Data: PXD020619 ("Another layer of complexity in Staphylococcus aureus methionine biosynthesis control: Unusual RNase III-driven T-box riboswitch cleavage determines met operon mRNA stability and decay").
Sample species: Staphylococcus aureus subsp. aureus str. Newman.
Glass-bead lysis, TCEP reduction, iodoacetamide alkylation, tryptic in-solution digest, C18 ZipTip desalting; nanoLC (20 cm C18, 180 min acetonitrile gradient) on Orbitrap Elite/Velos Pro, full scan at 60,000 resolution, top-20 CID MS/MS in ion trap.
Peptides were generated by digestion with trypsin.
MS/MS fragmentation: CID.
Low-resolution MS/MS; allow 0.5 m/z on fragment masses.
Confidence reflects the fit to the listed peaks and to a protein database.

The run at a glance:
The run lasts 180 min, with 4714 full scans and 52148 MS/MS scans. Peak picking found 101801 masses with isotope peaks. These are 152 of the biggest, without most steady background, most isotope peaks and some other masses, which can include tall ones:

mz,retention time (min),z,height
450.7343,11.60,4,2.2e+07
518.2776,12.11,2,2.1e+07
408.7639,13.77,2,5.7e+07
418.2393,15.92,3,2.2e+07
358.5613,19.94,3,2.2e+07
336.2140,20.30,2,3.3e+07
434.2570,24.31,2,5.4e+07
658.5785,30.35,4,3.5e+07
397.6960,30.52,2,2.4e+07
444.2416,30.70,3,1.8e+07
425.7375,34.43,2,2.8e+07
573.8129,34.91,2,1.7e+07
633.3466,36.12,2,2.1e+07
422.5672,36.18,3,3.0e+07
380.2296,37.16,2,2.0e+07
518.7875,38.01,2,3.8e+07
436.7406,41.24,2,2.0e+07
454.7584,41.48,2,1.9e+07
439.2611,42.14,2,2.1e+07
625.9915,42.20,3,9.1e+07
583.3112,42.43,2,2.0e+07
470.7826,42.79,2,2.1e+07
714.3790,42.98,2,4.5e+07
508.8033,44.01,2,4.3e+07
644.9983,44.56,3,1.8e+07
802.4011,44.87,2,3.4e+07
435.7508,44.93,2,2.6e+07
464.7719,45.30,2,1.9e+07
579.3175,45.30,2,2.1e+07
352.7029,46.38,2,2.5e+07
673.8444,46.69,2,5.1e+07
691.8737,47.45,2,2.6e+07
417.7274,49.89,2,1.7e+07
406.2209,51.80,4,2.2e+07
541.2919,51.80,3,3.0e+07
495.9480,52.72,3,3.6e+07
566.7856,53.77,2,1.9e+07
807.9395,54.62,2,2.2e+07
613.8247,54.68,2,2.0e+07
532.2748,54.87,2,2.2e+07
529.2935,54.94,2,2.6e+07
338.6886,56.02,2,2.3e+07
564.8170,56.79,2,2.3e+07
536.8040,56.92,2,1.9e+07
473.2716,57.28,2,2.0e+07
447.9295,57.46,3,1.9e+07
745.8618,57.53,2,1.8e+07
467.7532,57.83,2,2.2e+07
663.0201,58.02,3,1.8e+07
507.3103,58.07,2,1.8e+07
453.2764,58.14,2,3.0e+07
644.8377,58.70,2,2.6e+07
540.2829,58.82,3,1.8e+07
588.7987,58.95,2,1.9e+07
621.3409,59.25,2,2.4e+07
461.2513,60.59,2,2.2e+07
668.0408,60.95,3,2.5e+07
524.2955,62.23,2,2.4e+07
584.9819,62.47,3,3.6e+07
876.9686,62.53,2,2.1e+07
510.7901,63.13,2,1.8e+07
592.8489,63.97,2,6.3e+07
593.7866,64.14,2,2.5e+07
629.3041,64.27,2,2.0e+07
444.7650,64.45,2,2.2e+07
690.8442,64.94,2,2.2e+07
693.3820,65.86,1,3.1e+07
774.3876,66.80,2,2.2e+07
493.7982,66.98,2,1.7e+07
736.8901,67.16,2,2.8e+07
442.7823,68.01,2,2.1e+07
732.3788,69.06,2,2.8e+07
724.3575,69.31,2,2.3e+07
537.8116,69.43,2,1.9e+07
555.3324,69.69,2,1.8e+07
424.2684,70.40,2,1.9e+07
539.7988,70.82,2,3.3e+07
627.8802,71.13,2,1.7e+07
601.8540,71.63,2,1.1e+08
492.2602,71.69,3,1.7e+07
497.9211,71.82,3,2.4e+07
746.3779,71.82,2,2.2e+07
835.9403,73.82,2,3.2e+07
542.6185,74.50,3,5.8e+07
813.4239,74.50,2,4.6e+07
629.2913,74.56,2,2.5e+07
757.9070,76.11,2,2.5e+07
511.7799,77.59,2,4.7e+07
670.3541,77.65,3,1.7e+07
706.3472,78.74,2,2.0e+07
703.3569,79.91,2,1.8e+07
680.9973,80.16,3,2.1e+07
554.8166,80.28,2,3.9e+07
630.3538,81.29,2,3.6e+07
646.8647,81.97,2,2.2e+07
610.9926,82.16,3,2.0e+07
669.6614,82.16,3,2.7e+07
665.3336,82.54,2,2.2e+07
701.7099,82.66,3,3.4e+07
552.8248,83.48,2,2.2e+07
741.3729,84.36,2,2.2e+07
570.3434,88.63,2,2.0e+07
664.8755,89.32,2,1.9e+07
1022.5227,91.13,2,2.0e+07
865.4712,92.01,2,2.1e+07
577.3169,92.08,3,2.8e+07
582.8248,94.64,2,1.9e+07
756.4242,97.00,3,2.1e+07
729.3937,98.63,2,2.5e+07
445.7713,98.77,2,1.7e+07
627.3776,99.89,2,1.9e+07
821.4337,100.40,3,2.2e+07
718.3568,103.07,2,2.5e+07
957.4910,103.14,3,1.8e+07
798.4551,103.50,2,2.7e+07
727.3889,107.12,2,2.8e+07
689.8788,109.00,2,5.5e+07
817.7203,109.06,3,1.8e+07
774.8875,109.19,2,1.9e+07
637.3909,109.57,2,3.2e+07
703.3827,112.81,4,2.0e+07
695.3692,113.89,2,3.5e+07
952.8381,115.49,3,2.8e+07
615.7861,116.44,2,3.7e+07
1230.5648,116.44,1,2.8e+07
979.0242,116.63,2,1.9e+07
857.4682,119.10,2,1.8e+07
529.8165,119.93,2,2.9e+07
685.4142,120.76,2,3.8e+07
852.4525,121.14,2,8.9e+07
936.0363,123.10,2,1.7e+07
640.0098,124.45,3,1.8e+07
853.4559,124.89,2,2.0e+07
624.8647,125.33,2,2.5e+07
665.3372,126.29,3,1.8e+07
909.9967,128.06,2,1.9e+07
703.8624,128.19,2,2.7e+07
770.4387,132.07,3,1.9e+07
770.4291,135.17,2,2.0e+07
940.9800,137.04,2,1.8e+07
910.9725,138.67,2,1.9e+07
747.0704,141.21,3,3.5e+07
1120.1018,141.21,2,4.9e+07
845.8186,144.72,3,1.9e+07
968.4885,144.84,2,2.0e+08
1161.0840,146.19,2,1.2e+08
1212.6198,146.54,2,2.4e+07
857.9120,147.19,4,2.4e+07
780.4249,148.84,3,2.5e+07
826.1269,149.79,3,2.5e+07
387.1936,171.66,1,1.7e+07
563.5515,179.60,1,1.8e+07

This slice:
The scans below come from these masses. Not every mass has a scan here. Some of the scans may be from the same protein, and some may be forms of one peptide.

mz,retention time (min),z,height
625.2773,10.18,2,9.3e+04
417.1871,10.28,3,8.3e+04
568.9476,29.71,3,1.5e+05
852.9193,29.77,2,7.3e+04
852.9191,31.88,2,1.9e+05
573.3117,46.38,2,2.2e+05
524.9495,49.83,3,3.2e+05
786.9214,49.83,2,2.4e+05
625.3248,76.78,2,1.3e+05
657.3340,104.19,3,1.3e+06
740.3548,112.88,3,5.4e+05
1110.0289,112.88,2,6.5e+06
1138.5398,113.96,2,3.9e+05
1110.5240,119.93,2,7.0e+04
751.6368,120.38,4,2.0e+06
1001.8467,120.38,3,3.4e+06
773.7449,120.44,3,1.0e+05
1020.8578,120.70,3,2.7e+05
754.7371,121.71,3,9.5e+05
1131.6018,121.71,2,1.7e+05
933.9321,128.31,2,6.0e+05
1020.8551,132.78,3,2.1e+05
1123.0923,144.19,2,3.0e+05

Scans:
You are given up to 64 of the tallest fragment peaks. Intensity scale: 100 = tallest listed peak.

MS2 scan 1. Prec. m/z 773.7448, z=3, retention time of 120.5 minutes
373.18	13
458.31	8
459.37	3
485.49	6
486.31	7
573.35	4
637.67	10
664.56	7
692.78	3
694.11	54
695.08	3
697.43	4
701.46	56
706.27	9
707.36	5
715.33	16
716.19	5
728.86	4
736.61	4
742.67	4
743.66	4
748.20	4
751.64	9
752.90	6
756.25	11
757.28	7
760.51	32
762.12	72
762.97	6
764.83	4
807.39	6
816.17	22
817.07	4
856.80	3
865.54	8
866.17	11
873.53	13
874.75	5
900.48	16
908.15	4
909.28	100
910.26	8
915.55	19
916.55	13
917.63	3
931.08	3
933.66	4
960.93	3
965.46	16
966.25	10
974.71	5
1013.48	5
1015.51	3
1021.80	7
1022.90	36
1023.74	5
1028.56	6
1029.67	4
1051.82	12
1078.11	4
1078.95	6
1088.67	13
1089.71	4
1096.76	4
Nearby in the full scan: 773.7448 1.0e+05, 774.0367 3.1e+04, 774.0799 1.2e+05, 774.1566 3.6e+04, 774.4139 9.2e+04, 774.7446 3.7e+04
Likeliest peptide: QFNISVEDIK[Carbamidomethyl]NTLGNTDIIK [0.90]
Protein: Trigger factor (tig, P66934)
Assignments: 909.28: y(16)^2 | 694.11: y(12)^2 | 1022.90: y(18)^2 | 760.51: y(7) | 816.17: y(14)^2 | 915.55: b(8)-H2O | 900.48: y(16)-NH3^2 or y(16)-H2O^2 | 715.33: b(12)-H2O^2 or b(12)-NH3^2 | 373.18: y(3) or b(3)-NH3 | 1088.67: y(10) | 873.53: y(8) | 866.17: b(15)^2 | 637.67: y(11)^2 | 751.64: y(13)^2 | 865.54: y(15)^2 | 486.31: b(4)-NH3 | 1028.56: b(9)-H2O | 1089.71: y(10) 13C | 573.35: b(5)-NH3 | 1029.67: b(9)-H2O 13C

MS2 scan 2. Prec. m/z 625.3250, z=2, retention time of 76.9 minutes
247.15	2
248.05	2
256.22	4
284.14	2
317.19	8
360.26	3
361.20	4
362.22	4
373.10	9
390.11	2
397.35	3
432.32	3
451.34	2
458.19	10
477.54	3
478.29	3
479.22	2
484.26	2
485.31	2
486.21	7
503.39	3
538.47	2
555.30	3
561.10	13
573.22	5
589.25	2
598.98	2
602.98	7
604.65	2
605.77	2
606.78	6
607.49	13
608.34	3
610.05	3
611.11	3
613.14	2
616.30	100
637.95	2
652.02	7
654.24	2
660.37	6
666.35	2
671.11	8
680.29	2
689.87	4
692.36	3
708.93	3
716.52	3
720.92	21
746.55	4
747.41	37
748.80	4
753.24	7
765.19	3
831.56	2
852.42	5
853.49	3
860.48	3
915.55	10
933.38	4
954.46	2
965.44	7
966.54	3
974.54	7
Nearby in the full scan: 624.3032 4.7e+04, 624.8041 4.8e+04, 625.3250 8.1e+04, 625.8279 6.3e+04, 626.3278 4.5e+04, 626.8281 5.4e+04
Likeliest peptide: none found

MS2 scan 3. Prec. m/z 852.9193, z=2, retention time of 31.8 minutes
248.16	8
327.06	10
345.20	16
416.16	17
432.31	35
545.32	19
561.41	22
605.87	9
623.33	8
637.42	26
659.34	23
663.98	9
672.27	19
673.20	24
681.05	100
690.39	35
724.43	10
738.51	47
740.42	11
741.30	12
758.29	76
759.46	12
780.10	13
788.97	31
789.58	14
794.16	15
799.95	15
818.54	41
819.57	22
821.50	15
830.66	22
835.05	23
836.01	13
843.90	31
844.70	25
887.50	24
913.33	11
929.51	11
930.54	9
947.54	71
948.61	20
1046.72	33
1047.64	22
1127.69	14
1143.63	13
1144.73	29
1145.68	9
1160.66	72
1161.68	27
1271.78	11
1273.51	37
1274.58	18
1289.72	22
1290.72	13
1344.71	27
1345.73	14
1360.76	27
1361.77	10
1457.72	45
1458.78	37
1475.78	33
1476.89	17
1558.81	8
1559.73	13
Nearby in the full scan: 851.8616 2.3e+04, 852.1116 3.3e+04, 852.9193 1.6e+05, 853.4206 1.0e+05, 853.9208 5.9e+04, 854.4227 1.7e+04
Likeliest peptide: [Carbamidomethyl]-ATDAENVEKEEAITK [0.90]
Protein: Trigger factor (tig, P66934)
Assignments: 681.05: y(12)^2 | 758.29: b(7) | 1160.66: y(10) | 947.54: y(8) | 738.51: y(13)^2 | 1457.72: b(13) | 818.54: y(7) | 1458.78: b(13) 13C | 1273.51: b(11) | 432.31: y(4) | 690.39: y(6) | 1046.72: y(9) | 1475.78: y(13) | 843.90: parent-H2O^2 | 788.97: y(14)^2 | 1360.76: y(12) | 1161.68: y(10) 13C | 1344.71: b(12) | 887.50: b(8) | 659.34: b(6) | 819.57: y(7) 13C | 1047.64: y(9) 13C | 561.41: y(5) | 1289.72: y(11) | 948.61: y(8) 13C | 545.32: b(5) | 1274.58: b(11) 13C | 416.16: b(4) | 1476.89: y(13) 13C | 345.20: b(3) | 1345.73: b(12) 13C | 780.10: b(14)^2 or y(14)-H2O^2 | 1143.63: y(10)-NH3 | 1290.72: y(11) 13C | 741.30: b(7)-NH3 | 759.46: b(7) 13C | 929.51: y(8)-H2O | 740.42: b(7)-H2O | 1361.77: y(12) 13C | 1558.81: b(14) | 248.16: y(2)

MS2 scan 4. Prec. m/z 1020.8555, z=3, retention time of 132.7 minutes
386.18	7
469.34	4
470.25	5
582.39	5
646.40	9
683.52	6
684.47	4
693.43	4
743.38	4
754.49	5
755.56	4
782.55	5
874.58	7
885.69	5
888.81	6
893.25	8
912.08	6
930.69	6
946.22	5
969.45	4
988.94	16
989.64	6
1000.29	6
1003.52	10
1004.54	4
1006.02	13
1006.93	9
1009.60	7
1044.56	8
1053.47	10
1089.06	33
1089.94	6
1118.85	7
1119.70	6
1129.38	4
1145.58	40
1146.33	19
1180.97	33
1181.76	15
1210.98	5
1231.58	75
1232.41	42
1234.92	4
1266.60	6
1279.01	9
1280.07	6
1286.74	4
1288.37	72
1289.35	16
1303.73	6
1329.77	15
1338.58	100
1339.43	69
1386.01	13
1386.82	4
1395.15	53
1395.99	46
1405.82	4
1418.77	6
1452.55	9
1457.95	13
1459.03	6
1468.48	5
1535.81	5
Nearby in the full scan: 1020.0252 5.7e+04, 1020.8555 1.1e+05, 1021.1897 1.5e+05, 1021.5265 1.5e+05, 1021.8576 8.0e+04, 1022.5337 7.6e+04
Likeliest peptide: [Carbamidomethyl]-TNLTLTAIAEAEKIEATDEDIDKELEK [0.60]
Protein: Trigger factor (tig, P66934), if the peptide is right
Assignments: 1338.58: y(24)^2 | 1231.58: y(22)^2 | 1395.15: y(25)^2 | 1180.97: y(21)^2 | 988.94: y(17)^2 | 1457.95: b(26)^2 | 1386.01: y(25)-H2O^2 | 1053.47: y(18)^2 | 1279.01: y(23)-H2O^2 or y(23)-NH3^2 | 646.40: y(5) | 386.18: b(3) | 874.58: y(7) | 683.52: b(6)-H2O | 989.64: y(8) | 754.49: b(7)-H2O | 470.25: b(4)-NH3 | 582.39: b(5)-H2O | 469.34: b(4)-H2O | 743.38: y(6)-H2O | 1405.82: y(12)

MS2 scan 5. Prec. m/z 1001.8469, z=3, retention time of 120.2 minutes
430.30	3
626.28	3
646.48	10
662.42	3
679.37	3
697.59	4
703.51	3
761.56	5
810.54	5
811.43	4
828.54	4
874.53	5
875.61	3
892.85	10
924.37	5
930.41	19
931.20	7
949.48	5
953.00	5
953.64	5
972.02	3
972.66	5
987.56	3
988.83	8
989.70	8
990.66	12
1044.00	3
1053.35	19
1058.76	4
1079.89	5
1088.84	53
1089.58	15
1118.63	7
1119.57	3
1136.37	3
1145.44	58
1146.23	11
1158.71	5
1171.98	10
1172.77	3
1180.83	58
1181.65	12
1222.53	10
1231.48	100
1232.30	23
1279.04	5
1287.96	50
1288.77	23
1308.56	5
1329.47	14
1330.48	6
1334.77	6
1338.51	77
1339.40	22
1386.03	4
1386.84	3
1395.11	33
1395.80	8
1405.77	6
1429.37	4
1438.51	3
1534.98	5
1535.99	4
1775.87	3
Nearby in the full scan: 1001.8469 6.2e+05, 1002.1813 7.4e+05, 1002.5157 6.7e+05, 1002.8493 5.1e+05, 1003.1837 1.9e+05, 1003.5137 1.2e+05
Likeliest peptide: TNLTLTAIAEAEKIEATDEDIDKELEK [0.99]
Protein: Trigger factor (tig, P66934)
Assignments: 1231.48: y(22)^2 | 1338.51: y(24)^2 | 1180.83: y(21)^2 | 1145.44: y(20)^2 | 1088.84: y(19)^2 | 1287.96: y(23)^2 | 1395.11: y(25)^2 | 1053.35: y(18)^2 | 930.41: y(25)^3 | 1329.47: y(24)-H2O^2 | 1222.53: y(22)-H2O^2 or y(22)-NH3^2 | 1171.98: y(21)-H2O^2 or y(21)-NH3^2 | 646.48: y(5) | 892.85: y(24)^3 | 988.83: y(17)^2 | 1118.63: y(9) | 1405.77: y(12) | 1334.77: y(11) | 972.66: y(8)-NH3 | 874.53: y(7) | 953.00: y(16)^2 | 810.54: b(8)-H2O | 761.56: y(6) | 1308.56: b(24)^2 | 1534.98: y(13) | 1429.37: b(26)^2 | 697.59: b(7)-H2O | 1535.99: y(13) 13C | 828.54: b(8) | 875.61: y(7) 13C | 1775.87: y(15) | 703.51: y(12)^2 | 1119.57: y(9) 13C | 430.30: b(4)

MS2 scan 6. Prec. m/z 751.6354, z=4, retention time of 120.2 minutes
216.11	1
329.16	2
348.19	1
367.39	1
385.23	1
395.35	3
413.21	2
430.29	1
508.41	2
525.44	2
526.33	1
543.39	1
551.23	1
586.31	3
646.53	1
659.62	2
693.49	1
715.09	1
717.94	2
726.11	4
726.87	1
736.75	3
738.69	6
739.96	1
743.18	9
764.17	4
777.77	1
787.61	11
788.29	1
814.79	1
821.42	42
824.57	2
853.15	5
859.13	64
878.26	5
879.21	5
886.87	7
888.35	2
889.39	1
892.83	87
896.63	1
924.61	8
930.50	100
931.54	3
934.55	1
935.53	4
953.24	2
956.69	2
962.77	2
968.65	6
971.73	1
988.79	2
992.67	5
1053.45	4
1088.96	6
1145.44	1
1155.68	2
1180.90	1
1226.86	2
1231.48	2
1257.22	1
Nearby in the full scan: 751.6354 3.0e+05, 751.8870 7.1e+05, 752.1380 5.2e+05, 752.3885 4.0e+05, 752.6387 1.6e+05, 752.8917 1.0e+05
The same neutral mass as scan 5, at another charge and at about the same time. Recurring here: scan 5's y(22)^2, y(24)^3 and y(25)^3.
Likeliest peptide: TNLTLTAIAEAEKIEATDEDIDKELEK [0.99]
Protein: Trigger factor (tig, P66934)
Assignments: 930.50: y(25)^3 | 892.83: y(24)^3 | 859.13: y(23)^3 | 821.42: y(22)^3 | 787.61: y(21)^3 | 743.18: y(6)-H2O | 329.16: b(3) | 1231.48: y(22)^2 | 824.57: y(14)^2 | 413.21: b(4)-NH3 | 525.44: b(5)-H2O

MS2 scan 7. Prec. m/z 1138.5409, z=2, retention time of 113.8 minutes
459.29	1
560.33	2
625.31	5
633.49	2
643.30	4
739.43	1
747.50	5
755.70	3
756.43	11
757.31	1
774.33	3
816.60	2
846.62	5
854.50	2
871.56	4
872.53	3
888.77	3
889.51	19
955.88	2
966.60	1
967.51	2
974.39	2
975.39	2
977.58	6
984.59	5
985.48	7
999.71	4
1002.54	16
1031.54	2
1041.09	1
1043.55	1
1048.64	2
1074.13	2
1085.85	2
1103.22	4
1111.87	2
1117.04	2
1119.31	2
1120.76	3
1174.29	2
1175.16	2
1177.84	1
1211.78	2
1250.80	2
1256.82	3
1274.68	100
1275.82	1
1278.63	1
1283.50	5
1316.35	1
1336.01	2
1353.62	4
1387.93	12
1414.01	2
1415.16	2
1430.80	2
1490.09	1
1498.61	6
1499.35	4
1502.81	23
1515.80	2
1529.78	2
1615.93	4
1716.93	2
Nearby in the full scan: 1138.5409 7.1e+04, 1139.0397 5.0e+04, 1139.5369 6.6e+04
Likeliest peptide: [Carbamidomethyl]-ATDNTTIDIPEAMVNTELDR [0.40]; alternatively ATD[Carbamidomethyl]NTTIDIPEAMVNTELDR [0.20]
The fragments leave the site open.
Protein: Trigger factor (tig, P66934), if the peptide is right
Assignments (first sequence): 1274.68: y(11) | 1502.81: y(13) | 889.51: b(8) | 1002.54: b(9) | 1387.93: y(12) | 756.43: b(7)-H2O | 985.48: b(9)-NH3 | 977.58: y(8) | 846.62: y(7) | 984.59: b(9)-H2O | 747.50: y(6) | 1615.93: y(14) | 871.56: b(8)-H2O | 643.30: b(6)-H2O | 1256.82: y(11)-H2O | 774.33: b(7) | 1048.64: y(9) | 560.33: b(5) | 1529.78: b(14) | 1430.80: b(13) | 757.31: b(7)-H2O 13C | 459.29: b(4) | 1275.82: y(11) 13C

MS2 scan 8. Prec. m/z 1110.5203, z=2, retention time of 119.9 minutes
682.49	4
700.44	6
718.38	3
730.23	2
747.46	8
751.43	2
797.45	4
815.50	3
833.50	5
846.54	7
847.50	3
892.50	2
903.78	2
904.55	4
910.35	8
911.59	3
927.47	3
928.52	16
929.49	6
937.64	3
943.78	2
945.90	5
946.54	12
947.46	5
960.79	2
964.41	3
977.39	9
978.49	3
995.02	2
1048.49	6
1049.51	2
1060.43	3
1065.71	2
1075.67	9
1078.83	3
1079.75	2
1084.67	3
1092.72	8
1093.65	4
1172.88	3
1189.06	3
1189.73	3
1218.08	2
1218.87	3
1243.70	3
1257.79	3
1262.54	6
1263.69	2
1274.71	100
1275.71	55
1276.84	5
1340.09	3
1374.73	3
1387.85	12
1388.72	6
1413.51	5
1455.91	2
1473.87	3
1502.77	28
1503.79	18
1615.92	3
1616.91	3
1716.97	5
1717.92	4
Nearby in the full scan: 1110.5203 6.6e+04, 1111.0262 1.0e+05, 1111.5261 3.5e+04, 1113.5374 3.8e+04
Likeliest peptide: ATDN[Deamidated]TTIDIPEAMVNTELDR [0.80]
Protein: Trigger factor (tig, P66934), if the peptide is right
Assignments: 1274.71: y(11) | 1275.71: y(11) 13C | 1502.77: y(13) | 1503.79: y(13) 13C | 928.52: b(9)-H2O | 1387.85: y(12) | 946.54: b(9) | 977.39: y(8) | 747.46: y(6) | 846.54: y(7) | 1048.49: y(9) | 1388.72: y(12) 13C | 700.44: b(7)-H2O | 1716.97: y(15) | 947.46: b(9) 13C | 833.50: b(8) | 1717.92: y(15) 13C | 978.49: y(8) 13C | 815.50: b(8)-H2O | 847.50: y(7) 13C | 1615.92: y(14) | 718.38: b(7) | 1243.70: b(12) | 1374.73: b(13) | 1616.91: y(14) 13C | 1473.87: b(14) | 1049.51: y(9) 13C

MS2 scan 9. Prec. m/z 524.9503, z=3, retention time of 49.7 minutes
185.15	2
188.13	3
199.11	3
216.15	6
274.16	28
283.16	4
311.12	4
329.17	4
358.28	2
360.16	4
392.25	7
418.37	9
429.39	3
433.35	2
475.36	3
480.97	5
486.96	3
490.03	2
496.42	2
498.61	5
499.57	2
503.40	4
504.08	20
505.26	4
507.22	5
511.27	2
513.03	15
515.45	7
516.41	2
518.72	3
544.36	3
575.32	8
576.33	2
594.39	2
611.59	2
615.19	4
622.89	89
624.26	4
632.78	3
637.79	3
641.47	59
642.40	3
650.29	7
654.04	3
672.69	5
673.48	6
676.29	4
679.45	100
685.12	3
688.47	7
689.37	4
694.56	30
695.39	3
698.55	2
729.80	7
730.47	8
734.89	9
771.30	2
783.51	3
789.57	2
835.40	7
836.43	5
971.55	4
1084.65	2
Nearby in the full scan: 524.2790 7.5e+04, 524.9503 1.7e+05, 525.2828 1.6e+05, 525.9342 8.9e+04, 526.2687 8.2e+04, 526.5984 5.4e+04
Likeliest peptide: NTLGNTDIIKNDVR [0.99]
Protein: Trigger factor (tig, P66934)
Assignments: 679.45: y(12)^2 | 622.89: y(11)^2 | 641.47: b(12)-H2O^2 | 274.16: y(2) | 650.29: b(12)^2 | 216.15: b(2) | 329.17: b(3) | 503.40: y(4) | 311.12: b(3)-H2O | 188.13: a(2) | 429.39: y(7)^2 | 594.39: y(10)^2

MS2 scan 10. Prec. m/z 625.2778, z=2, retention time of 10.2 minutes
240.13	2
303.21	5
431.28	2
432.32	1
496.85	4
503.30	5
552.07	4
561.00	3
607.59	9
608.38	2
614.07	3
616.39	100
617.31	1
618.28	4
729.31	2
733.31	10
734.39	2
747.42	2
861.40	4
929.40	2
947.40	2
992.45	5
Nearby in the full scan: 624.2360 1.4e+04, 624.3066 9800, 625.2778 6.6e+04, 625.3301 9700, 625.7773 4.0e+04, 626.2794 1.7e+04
Likeliest peptide: EQMKDDAEQR [0.99]
Protein: Trigger factor (tig, P66934)
Assignments: 616.39: parent-H2O^2 | 733.31: y(6) | 503.30: y(4) | 303.21: y(2) | 992.45: y(8) | 861.40: y(7) | 496.85: y(8)^2 | 618.28: y(5) | 561.00: y(9)^2 | 729.31: b(6)-H2O | 734.39: y(6) 13C | 929.40: b(8)-H2O | 240.13: b(2)-H2O | 947.40: b(8)

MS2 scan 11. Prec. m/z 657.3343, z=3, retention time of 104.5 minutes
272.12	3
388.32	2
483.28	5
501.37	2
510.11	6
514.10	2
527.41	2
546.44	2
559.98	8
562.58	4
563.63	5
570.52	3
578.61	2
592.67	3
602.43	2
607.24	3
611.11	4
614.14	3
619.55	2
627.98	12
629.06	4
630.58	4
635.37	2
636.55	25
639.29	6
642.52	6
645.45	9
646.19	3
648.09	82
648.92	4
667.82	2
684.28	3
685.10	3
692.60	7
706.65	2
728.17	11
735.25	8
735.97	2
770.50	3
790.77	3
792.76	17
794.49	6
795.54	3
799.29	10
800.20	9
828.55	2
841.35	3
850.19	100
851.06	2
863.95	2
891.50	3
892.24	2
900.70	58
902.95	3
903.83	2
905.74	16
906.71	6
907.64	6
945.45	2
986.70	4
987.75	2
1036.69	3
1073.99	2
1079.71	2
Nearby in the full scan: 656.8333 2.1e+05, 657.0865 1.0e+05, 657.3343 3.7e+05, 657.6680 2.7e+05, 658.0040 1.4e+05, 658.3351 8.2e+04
Likeliest peptide: no peptide assigned

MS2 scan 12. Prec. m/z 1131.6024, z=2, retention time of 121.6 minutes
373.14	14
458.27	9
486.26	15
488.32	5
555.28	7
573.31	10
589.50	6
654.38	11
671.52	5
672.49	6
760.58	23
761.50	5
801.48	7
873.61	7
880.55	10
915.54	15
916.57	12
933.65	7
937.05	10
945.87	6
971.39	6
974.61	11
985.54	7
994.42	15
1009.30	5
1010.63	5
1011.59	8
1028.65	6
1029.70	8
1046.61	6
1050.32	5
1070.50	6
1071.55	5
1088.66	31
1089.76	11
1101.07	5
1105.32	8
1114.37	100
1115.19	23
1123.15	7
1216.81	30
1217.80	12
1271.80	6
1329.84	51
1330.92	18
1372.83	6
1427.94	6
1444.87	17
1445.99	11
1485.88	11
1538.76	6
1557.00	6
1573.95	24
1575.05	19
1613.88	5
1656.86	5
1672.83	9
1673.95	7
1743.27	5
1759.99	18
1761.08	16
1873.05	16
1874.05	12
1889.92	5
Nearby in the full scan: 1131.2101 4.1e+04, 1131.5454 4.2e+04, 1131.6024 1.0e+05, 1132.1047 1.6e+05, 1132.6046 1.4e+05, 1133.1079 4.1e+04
Against scan 1, the neutral mass is about 57.02 Da lighter. The peaks in common include that scan's y(7), y(8) and y(10). Moved by the same mass, divided by the ion's charge: scan 1's y(16)^2 to 880.55, y(18)^2 to 994.42.
Likeliest peptide: QFNISVEDIKNTLGNTDIIK [0.99]
Protein: Trigger factor (tig, P66934)
Assignments: 1329.84: y(12) | 1088.66: y(10) | 1216.81: y(11) | 1573.95: y(14) | 760.58: y(7) | 1575.05: y(14) 13C | 1330.92: y(12) 13C | 1759.99: y(16) | 1444.87: y(13) | 1873.05: y(17) | 1761.08: y(16) 13C | 994.42: y(18)^2 | 486.26: b(4)-NH3 | 915.54: b(8)-H2O | 373.14: b(3)-NH3 | 1874.05: y(17) 13C | 1217.80: y(11) 13C | 1485.88: b(13)-NH3 | 974.61: y(9) | 1445.99: y(13) 13C | 1089.76: y(10) 13C | 573.31: b(5)-NH3 | 880.55: y(16)^2 | 1672.83: y(15) | 1029.70: b(9)-NH3 | 873.61: y(8) | 1673.95: b(15) | 933.65: b(8) | 801.48: b(7)-NH3 | 1271.80: b(11)-NH3 | 1028.65: b(9)-H2O | 1070.50: y(10)-H2O | 1427.94: y(13)-NH3 | 672.49: b(6)-NH3 | 1372.83: b(12)-NH3 | 1046.61: b(9) | 1557.00: y(14)-NH3 | 589.50: y(5) | 671.52: b(6)-H2O | 1889.92: b(17) | 1656.86: b(15)-NH3 | 761.50: y(7) 13C | 488.32: y(4)

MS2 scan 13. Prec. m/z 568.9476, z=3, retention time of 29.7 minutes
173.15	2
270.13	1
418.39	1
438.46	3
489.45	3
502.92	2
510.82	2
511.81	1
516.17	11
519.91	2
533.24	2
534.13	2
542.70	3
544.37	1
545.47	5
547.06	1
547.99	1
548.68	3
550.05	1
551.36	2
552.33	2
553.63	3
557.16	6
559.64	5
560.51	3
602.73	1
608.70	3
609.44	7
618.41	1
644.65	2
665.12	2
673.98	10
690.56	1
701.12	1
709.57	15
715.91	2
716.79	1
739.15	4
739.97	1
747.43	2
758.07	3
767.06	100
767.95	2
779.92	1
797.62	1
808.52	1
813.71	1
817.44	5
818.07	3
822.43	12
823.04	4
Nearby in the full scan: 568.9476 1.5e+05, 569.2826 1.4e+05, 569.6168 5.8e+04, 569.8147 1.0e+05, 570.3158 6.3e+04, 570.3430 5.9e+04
Likeliest peptide: no confident match

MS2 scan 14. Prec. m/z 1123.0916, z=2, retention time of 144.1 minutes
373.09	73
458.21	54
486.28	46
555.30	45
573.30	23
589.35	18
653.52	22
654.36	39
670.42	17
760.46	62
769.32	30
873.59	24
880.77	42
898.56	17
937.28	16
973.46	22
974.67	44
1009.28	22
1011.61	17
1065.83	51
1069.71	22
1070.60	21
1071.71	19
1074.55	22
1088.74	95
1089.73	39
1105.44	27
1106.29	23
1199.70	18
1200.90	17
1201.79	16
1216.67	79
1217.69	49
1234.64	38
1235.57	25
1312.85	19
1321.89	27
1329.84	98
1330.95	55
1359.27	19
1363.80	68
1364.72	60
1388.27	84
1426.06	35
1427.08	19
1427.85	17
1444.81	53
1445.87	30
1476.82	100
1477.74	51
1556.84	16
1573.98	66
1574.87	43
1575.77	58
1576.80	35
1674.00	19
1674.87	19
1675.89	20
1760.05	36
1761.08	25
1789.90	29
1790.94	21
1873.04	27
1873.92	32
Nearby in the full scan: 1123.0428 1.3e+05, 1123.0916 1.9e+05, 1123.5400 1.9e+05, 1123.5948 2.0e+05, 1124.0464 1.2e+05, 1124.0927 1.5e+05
Against scan 12, this peptide measures about 17.02 Da lighter. Shared peaks include scan 12's y(9), y(10), y(11), y(12), y(13), y(14), y(16) and y(16)^2.
Likeliest peptide: [Gln->pyro-Glu]-QFNISVEDIKNTLGNTDIIK [0.99]
Protein: Trigger factor (tig, P66934)
Assignments: 1329.84: y(12) | 1088.74: y(10) | 1216.67: y(11) | 373.09: b(3) or y(3) | 1573.98: y(14) | 760.46: y(7) | 1330.95: y(12) 13C | 1444.81: y(13) | 1217.69: y(11) 13C | 486.28: b(4) | 555.30: b(5)-H2O | 974.67: y(9) | 1574.87: y(14) 13C | 880.77: y(16)^2 | 654.36: b(6)-H2O | 1089.73: y(10) 13C | 1760.05: y(16) | 1445.87: y(13) 13C | 1873.04: y(17) or b(17) | 1761.08: y(16) 13C | 873.59: y(8) | 573.30: b(5) | 1312.85: y(12)-NH3 | 589.35: y(5) | 1199.70: y(11)-NH3 | 1011.61: b(9)-H2O | 1200.90: y(11)-NH3 13C | 898.56: b(8)-H2O | 937.28: y(17)^2 or b(17)^2 | 1556.84: y(14)-NH3

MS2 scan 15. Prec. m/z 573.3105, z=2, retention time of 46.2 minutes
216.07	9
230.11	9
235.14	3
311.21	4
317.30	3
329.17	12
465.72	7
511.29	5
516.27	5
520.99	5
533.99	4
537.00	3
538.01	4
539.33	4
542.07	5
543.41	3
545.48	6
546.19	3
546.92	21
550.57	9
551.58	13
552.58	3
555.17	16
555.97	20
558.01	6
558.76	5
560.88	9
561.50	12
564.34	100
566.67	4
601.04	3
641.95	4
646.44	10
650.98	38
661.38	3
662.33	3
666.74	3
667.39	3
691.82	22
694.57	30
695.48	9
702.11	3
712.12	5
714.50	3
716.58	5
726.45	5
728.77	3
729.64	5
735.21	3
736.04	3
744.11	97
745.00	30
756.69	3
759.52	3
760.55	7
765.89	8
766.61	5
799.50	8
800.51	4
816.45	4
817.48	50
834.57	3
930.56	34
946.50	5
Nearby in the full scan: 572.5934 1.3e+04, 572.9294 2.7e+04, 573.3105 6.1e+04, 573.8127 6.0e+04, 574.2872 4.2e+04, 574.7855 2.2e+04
Likeliest peptide: unidentified

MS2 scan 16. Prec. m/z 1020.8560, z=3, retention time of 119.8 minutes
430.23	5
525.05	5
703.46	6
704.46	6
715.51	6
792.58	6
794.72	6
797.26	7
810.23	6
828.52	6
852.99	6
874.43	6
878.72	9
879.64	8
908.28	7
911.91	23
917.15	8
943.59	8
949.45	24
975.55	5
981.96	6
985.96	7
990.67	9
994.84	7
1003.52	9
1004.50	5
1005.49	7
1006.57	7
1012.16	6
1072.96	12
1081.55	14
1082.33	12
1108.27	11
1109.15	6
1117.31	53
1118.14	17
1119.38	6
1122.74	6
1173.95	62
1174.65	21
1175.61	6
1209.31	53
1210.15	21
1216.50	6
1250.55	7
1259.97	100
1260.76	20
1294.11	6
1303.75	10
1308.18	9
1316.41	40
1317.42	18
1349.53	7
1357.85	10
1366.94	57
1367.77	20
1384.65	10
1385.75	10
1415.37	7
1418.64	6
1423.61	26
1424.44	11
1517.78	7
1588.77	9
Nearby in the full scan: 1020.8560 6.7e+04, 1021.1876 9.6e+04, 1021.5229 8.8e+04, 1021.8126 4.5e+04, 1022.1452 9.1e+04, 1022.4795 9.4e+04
Likeliest peptide: TNLTLTAIAEAEK[Carbamidomethyl]IEATDEDIDKELEK [0.15]; alternatively TNLTLTAIAEAEKIEATDEDIDKELE[Carbamidomethyl]K [0.10]; alternatively TNLTLTAIAEAEKIE[Carbamidomethyl]ATDEDIDKELEK [0.10]; alternatively TNLTLTAIAEAEKIEATDEDIDK[Carbamidomethyl]ELEK [0.10]
The fragments leave the site open.
Protein: Trigger factor (tig, P66934), if the peptide is right
Assignments (first sequence): 1259.97: y(22)^2 | 1173.95: y(20)^2 | 1366.94: y(24)^2 | 1117.31: y(19)^2 | 1209.31: y(21)^2 | 1316.41: y(23)^2 | 1423.61: y(25)^2 | 949.45: y(25)^3 | 1081.55: y(18)^2 or b(11)-H2O | 1072.96: y(18)-NH3^2 or y(18)-H2O^2 | 1108.27: y(19)-H2O^2 | 1384.65: b(25)-NH3^2 or b(25)-H2O^2 | 1357.85: y(24)-H2O^2 | 917.15: y(15)^2 | 1216.50: y(10)-NH3 | 874.43: y(7) | 715.51: b(7) | 703.46: y(12)^2 | 430.23: b(4)

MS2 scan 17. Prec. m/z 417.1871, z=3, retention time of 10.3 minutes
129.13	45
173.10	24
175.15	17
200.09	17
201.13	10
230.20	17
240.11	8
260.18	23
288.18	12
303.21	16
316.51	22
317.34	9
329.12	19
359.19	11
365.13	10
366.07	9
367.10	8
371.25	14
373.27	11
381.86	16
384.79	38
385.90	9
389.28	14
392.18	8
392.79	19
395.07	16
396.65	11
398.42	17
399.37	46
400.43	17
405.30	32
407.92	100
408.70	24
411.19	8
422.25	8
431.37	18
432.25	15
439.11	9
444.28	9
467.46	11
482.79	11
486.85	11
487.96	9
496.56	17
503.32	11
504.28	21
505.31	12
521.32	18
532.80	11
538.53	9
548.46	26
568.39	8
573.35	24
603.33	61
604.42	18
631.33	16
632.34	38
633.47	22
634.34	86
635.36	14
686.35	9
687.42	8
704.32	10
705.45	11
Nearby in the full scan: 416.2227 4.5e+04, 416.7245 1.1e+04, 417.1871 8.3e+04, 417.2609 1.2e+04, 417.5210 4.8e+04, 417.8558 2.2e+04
Likeliest peptide: EQMKDDAEQR [0.99]
Protein: Trigger factor (tig, P66934)
Assignments: 632.34: b(5) | 431.37: y(7)^2 | 175.15: y(1) | 230.20: a(2) | 303.21: y(2) | 389.28: b(3) | 503.32: y(4) | 538.53: b(9)^2 | 240.11: b(2)-H2O | 422.25: y(7)-H2O^2

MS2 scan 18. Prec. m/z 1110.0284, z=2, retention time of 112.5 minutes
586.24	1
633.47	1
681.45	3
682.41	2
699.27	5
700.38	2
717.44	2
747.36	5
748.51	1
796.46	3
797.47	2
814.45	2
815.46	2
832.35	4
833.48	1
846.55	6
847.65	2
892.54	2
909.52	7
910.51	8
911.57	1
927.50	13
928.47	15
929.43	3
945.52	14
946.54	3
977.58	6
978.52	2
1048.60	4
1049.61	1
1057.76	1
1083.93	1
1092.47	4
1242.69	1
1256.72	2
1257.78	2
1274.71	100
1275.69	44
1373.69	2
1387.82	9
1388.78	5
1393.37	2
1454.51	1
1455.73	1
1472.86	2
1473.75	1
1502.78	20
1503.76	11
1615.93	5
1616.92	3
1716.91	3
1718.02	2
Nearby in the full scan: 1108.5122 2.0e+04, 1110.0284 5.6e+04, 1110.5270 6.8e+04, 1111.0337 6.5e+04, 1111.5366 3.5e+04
Likeliest peptide: ATDNTTIDIPEAMVNTELDR [0.99]
Protein: Trigger factor (tig, P66934)
Assignments: 1274.71: y(11) | 1275.69: y(11) 13C | 1502.78: y(13) | 928.47: b(9)-NH3 | 945.52: b(9) | 927.50: b(9)-H2O | 1503.76: y(13) 13C | 1387.82: y(12) | 909.52: y(16)^2 | 846.55: y(7) | 977.58: y(8) | 747.36: y(6) | 1388.78: y(12) 13C | 1615.93: y(14) | 832.35: b(8) | 1048.60: y(9) | 1616.92: y(14) 13C | 929.43: b(9)-NH3 13C | 1716.91: y(15) | 946.54: b(9) 13C | 1257.78: y(11)-NH3 | 814.45: b(8)-H2O | 1256.72: y(11)-H2O | 1373.69: b(13) | 978.52: y(8) 13C | 717.44: b(7) | 847.65: y(7) 13C | 1718.02: y(15) 13C | 833.48: b(8) 13C | 1242.69: b(12) | 1049.61: y(9) 13C | 748.51: y(6) 13C

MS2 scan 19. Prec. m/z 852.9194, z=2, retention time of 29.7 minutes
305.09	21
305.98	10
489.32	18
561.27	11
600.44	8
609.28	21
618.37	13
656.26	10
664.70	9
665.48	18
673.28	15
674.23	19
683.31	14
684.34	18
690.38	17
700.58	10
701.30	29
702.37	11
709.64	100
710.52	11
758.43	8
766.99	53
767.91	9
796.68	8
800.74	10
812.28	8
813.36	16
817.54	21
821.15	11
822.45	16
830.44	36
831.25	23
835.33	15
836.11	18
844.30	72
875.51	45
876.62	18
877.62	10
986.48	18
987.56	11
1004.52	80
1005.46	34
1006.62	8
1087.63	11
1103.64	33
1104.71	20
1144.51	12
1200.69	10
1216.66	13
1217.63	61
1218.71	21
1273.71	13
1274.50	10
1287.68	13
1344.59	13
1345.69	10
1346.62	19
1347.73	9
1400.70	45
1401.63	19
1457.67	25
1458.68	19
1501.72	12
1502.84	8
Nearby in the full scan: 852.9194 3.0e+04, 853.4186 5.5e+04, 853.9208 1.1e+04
Likeliest peptide: ATDAENVEKEEAITK[Carbamidomethyl] [0.55]; alternatively ATDAENVEK[Carbamidomethyl]EEAITK [0.15]
The fragments leave the site open.
Protein: Trigger factor (tig, P66934), if the peptide is right
Assignments (first sequence): 709.64: y(12)^2 | 1004.52: y(8) | 844.30: parent-H2O^2 | 1217.63: y(10) | 766.99: y(13)^2 | 875.51: y(7) | 1400.70: b(13) | 830.44: b(8) | 1005.46: y(8) 13C | 1103.64: y(9) | 701.30: b(7) | 831.25: b(8) 13C | 817.54: y(14)^2 | 1218.71: y(10) 13C | 305.09: y(2) | 1104.71: y(9) 13C | 1401.63: b(13) 13C | 1346.62: y(11) | 684.34: b(7)-NH3 | 986.48: y(8)-H2O | 876.62: y(7) 13C | 489.32: y(4) | 813.36: b(8)-NH3 | 673.28: a(7) | 683.31: b(7)-H2O | 618.37: y(5) | 1287.68: b(12) | 1216.66: b(11) | 1501.72: b(14) | 702.37: b(7) 13C | 1087.63: b(10) | 987.56: y(8)-H2O 13C | 1347.73: y(11) 13C | 1502.84: b(14) 13C | 812.28: b(8)-H2O

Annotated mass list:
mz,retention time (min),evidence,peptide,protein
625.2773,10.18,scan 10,EQMKDDAEQR,tig
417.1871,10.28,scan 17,EQMKDDAEQR,tig
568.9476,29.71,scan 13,unknown,-
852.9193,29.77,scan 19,ATDAENVEKEEAITK[Carbamidomethyl] (uncertain),"tig, if the peptide is right"
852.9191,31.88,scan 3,[Carbamidomethyl]-ATDAENVEKEEAITK,tig
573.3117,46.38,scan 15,unknown,-
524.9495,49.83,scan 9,NTLGNTDIIKNDVR,tig
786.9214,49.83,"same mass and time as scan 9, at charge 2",NTLGNTDIIKNDVR,tig
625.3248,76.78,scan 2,unknown,-
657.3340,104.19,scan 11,unknown,-
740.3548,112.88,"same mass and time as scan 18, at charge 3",ATDNTTIDIPEAMVNTELDR,tig
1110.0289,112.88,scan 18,ATDNTTIDIPEAMVNTELDR,tig
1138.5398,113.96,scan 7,[Carbamidomethyl]-ATDNTTIDIPEAMVNTELDR (only a guess),"tig, if the peptide is right"
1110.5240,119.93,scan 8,ATDN[Deamidated]TTIDIPEAMVNTELDR (uncertain),"tig, if the peptide is right"
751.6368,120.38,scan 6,TNLTLTAIAEAEKIEATDEDIDKELEK,tig
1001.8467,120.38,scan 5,TNLTLTAIAEAEKIEATDEDIDKELEK,tig
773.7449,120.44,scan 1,QFNISVEDIK[Carbamidomethyl]NTLGNTDIIK,tig
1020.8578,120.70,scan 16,TNLTLTAIAEAEK[Carbamidomethyl]IEATDEDIDKELEK (only a guess),"tig, if the peptide is right"
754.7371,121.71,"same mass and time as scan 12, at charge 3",QFNISVEDIKNTLGNTDIIK,tig
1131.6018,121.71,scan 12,QFNISVEDIKNTLGNTDIIK,tig
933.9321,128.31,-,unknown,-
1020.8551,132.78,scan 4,[Carbamidomethyl]-TNLTLTAIAEAEKIEATDEDIDKELEK (uncertain),"tig, if the peptide is right"
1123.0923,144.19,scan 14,[Gln->pyro-Glu]-QFNISVEDIKNTLGNTDIIK,tig

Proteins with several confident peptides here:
- Scans 1, 3, 5, 6, 9, 10, 12, 14, 17 and 18: 6 peptides of Trigger factor (tig, P66934). These scans cover residues 281-315, 347-356, 359-385 and 389-412 of its 433 residues. Scans 4, 7, 8, 16 and 19 may belong here too.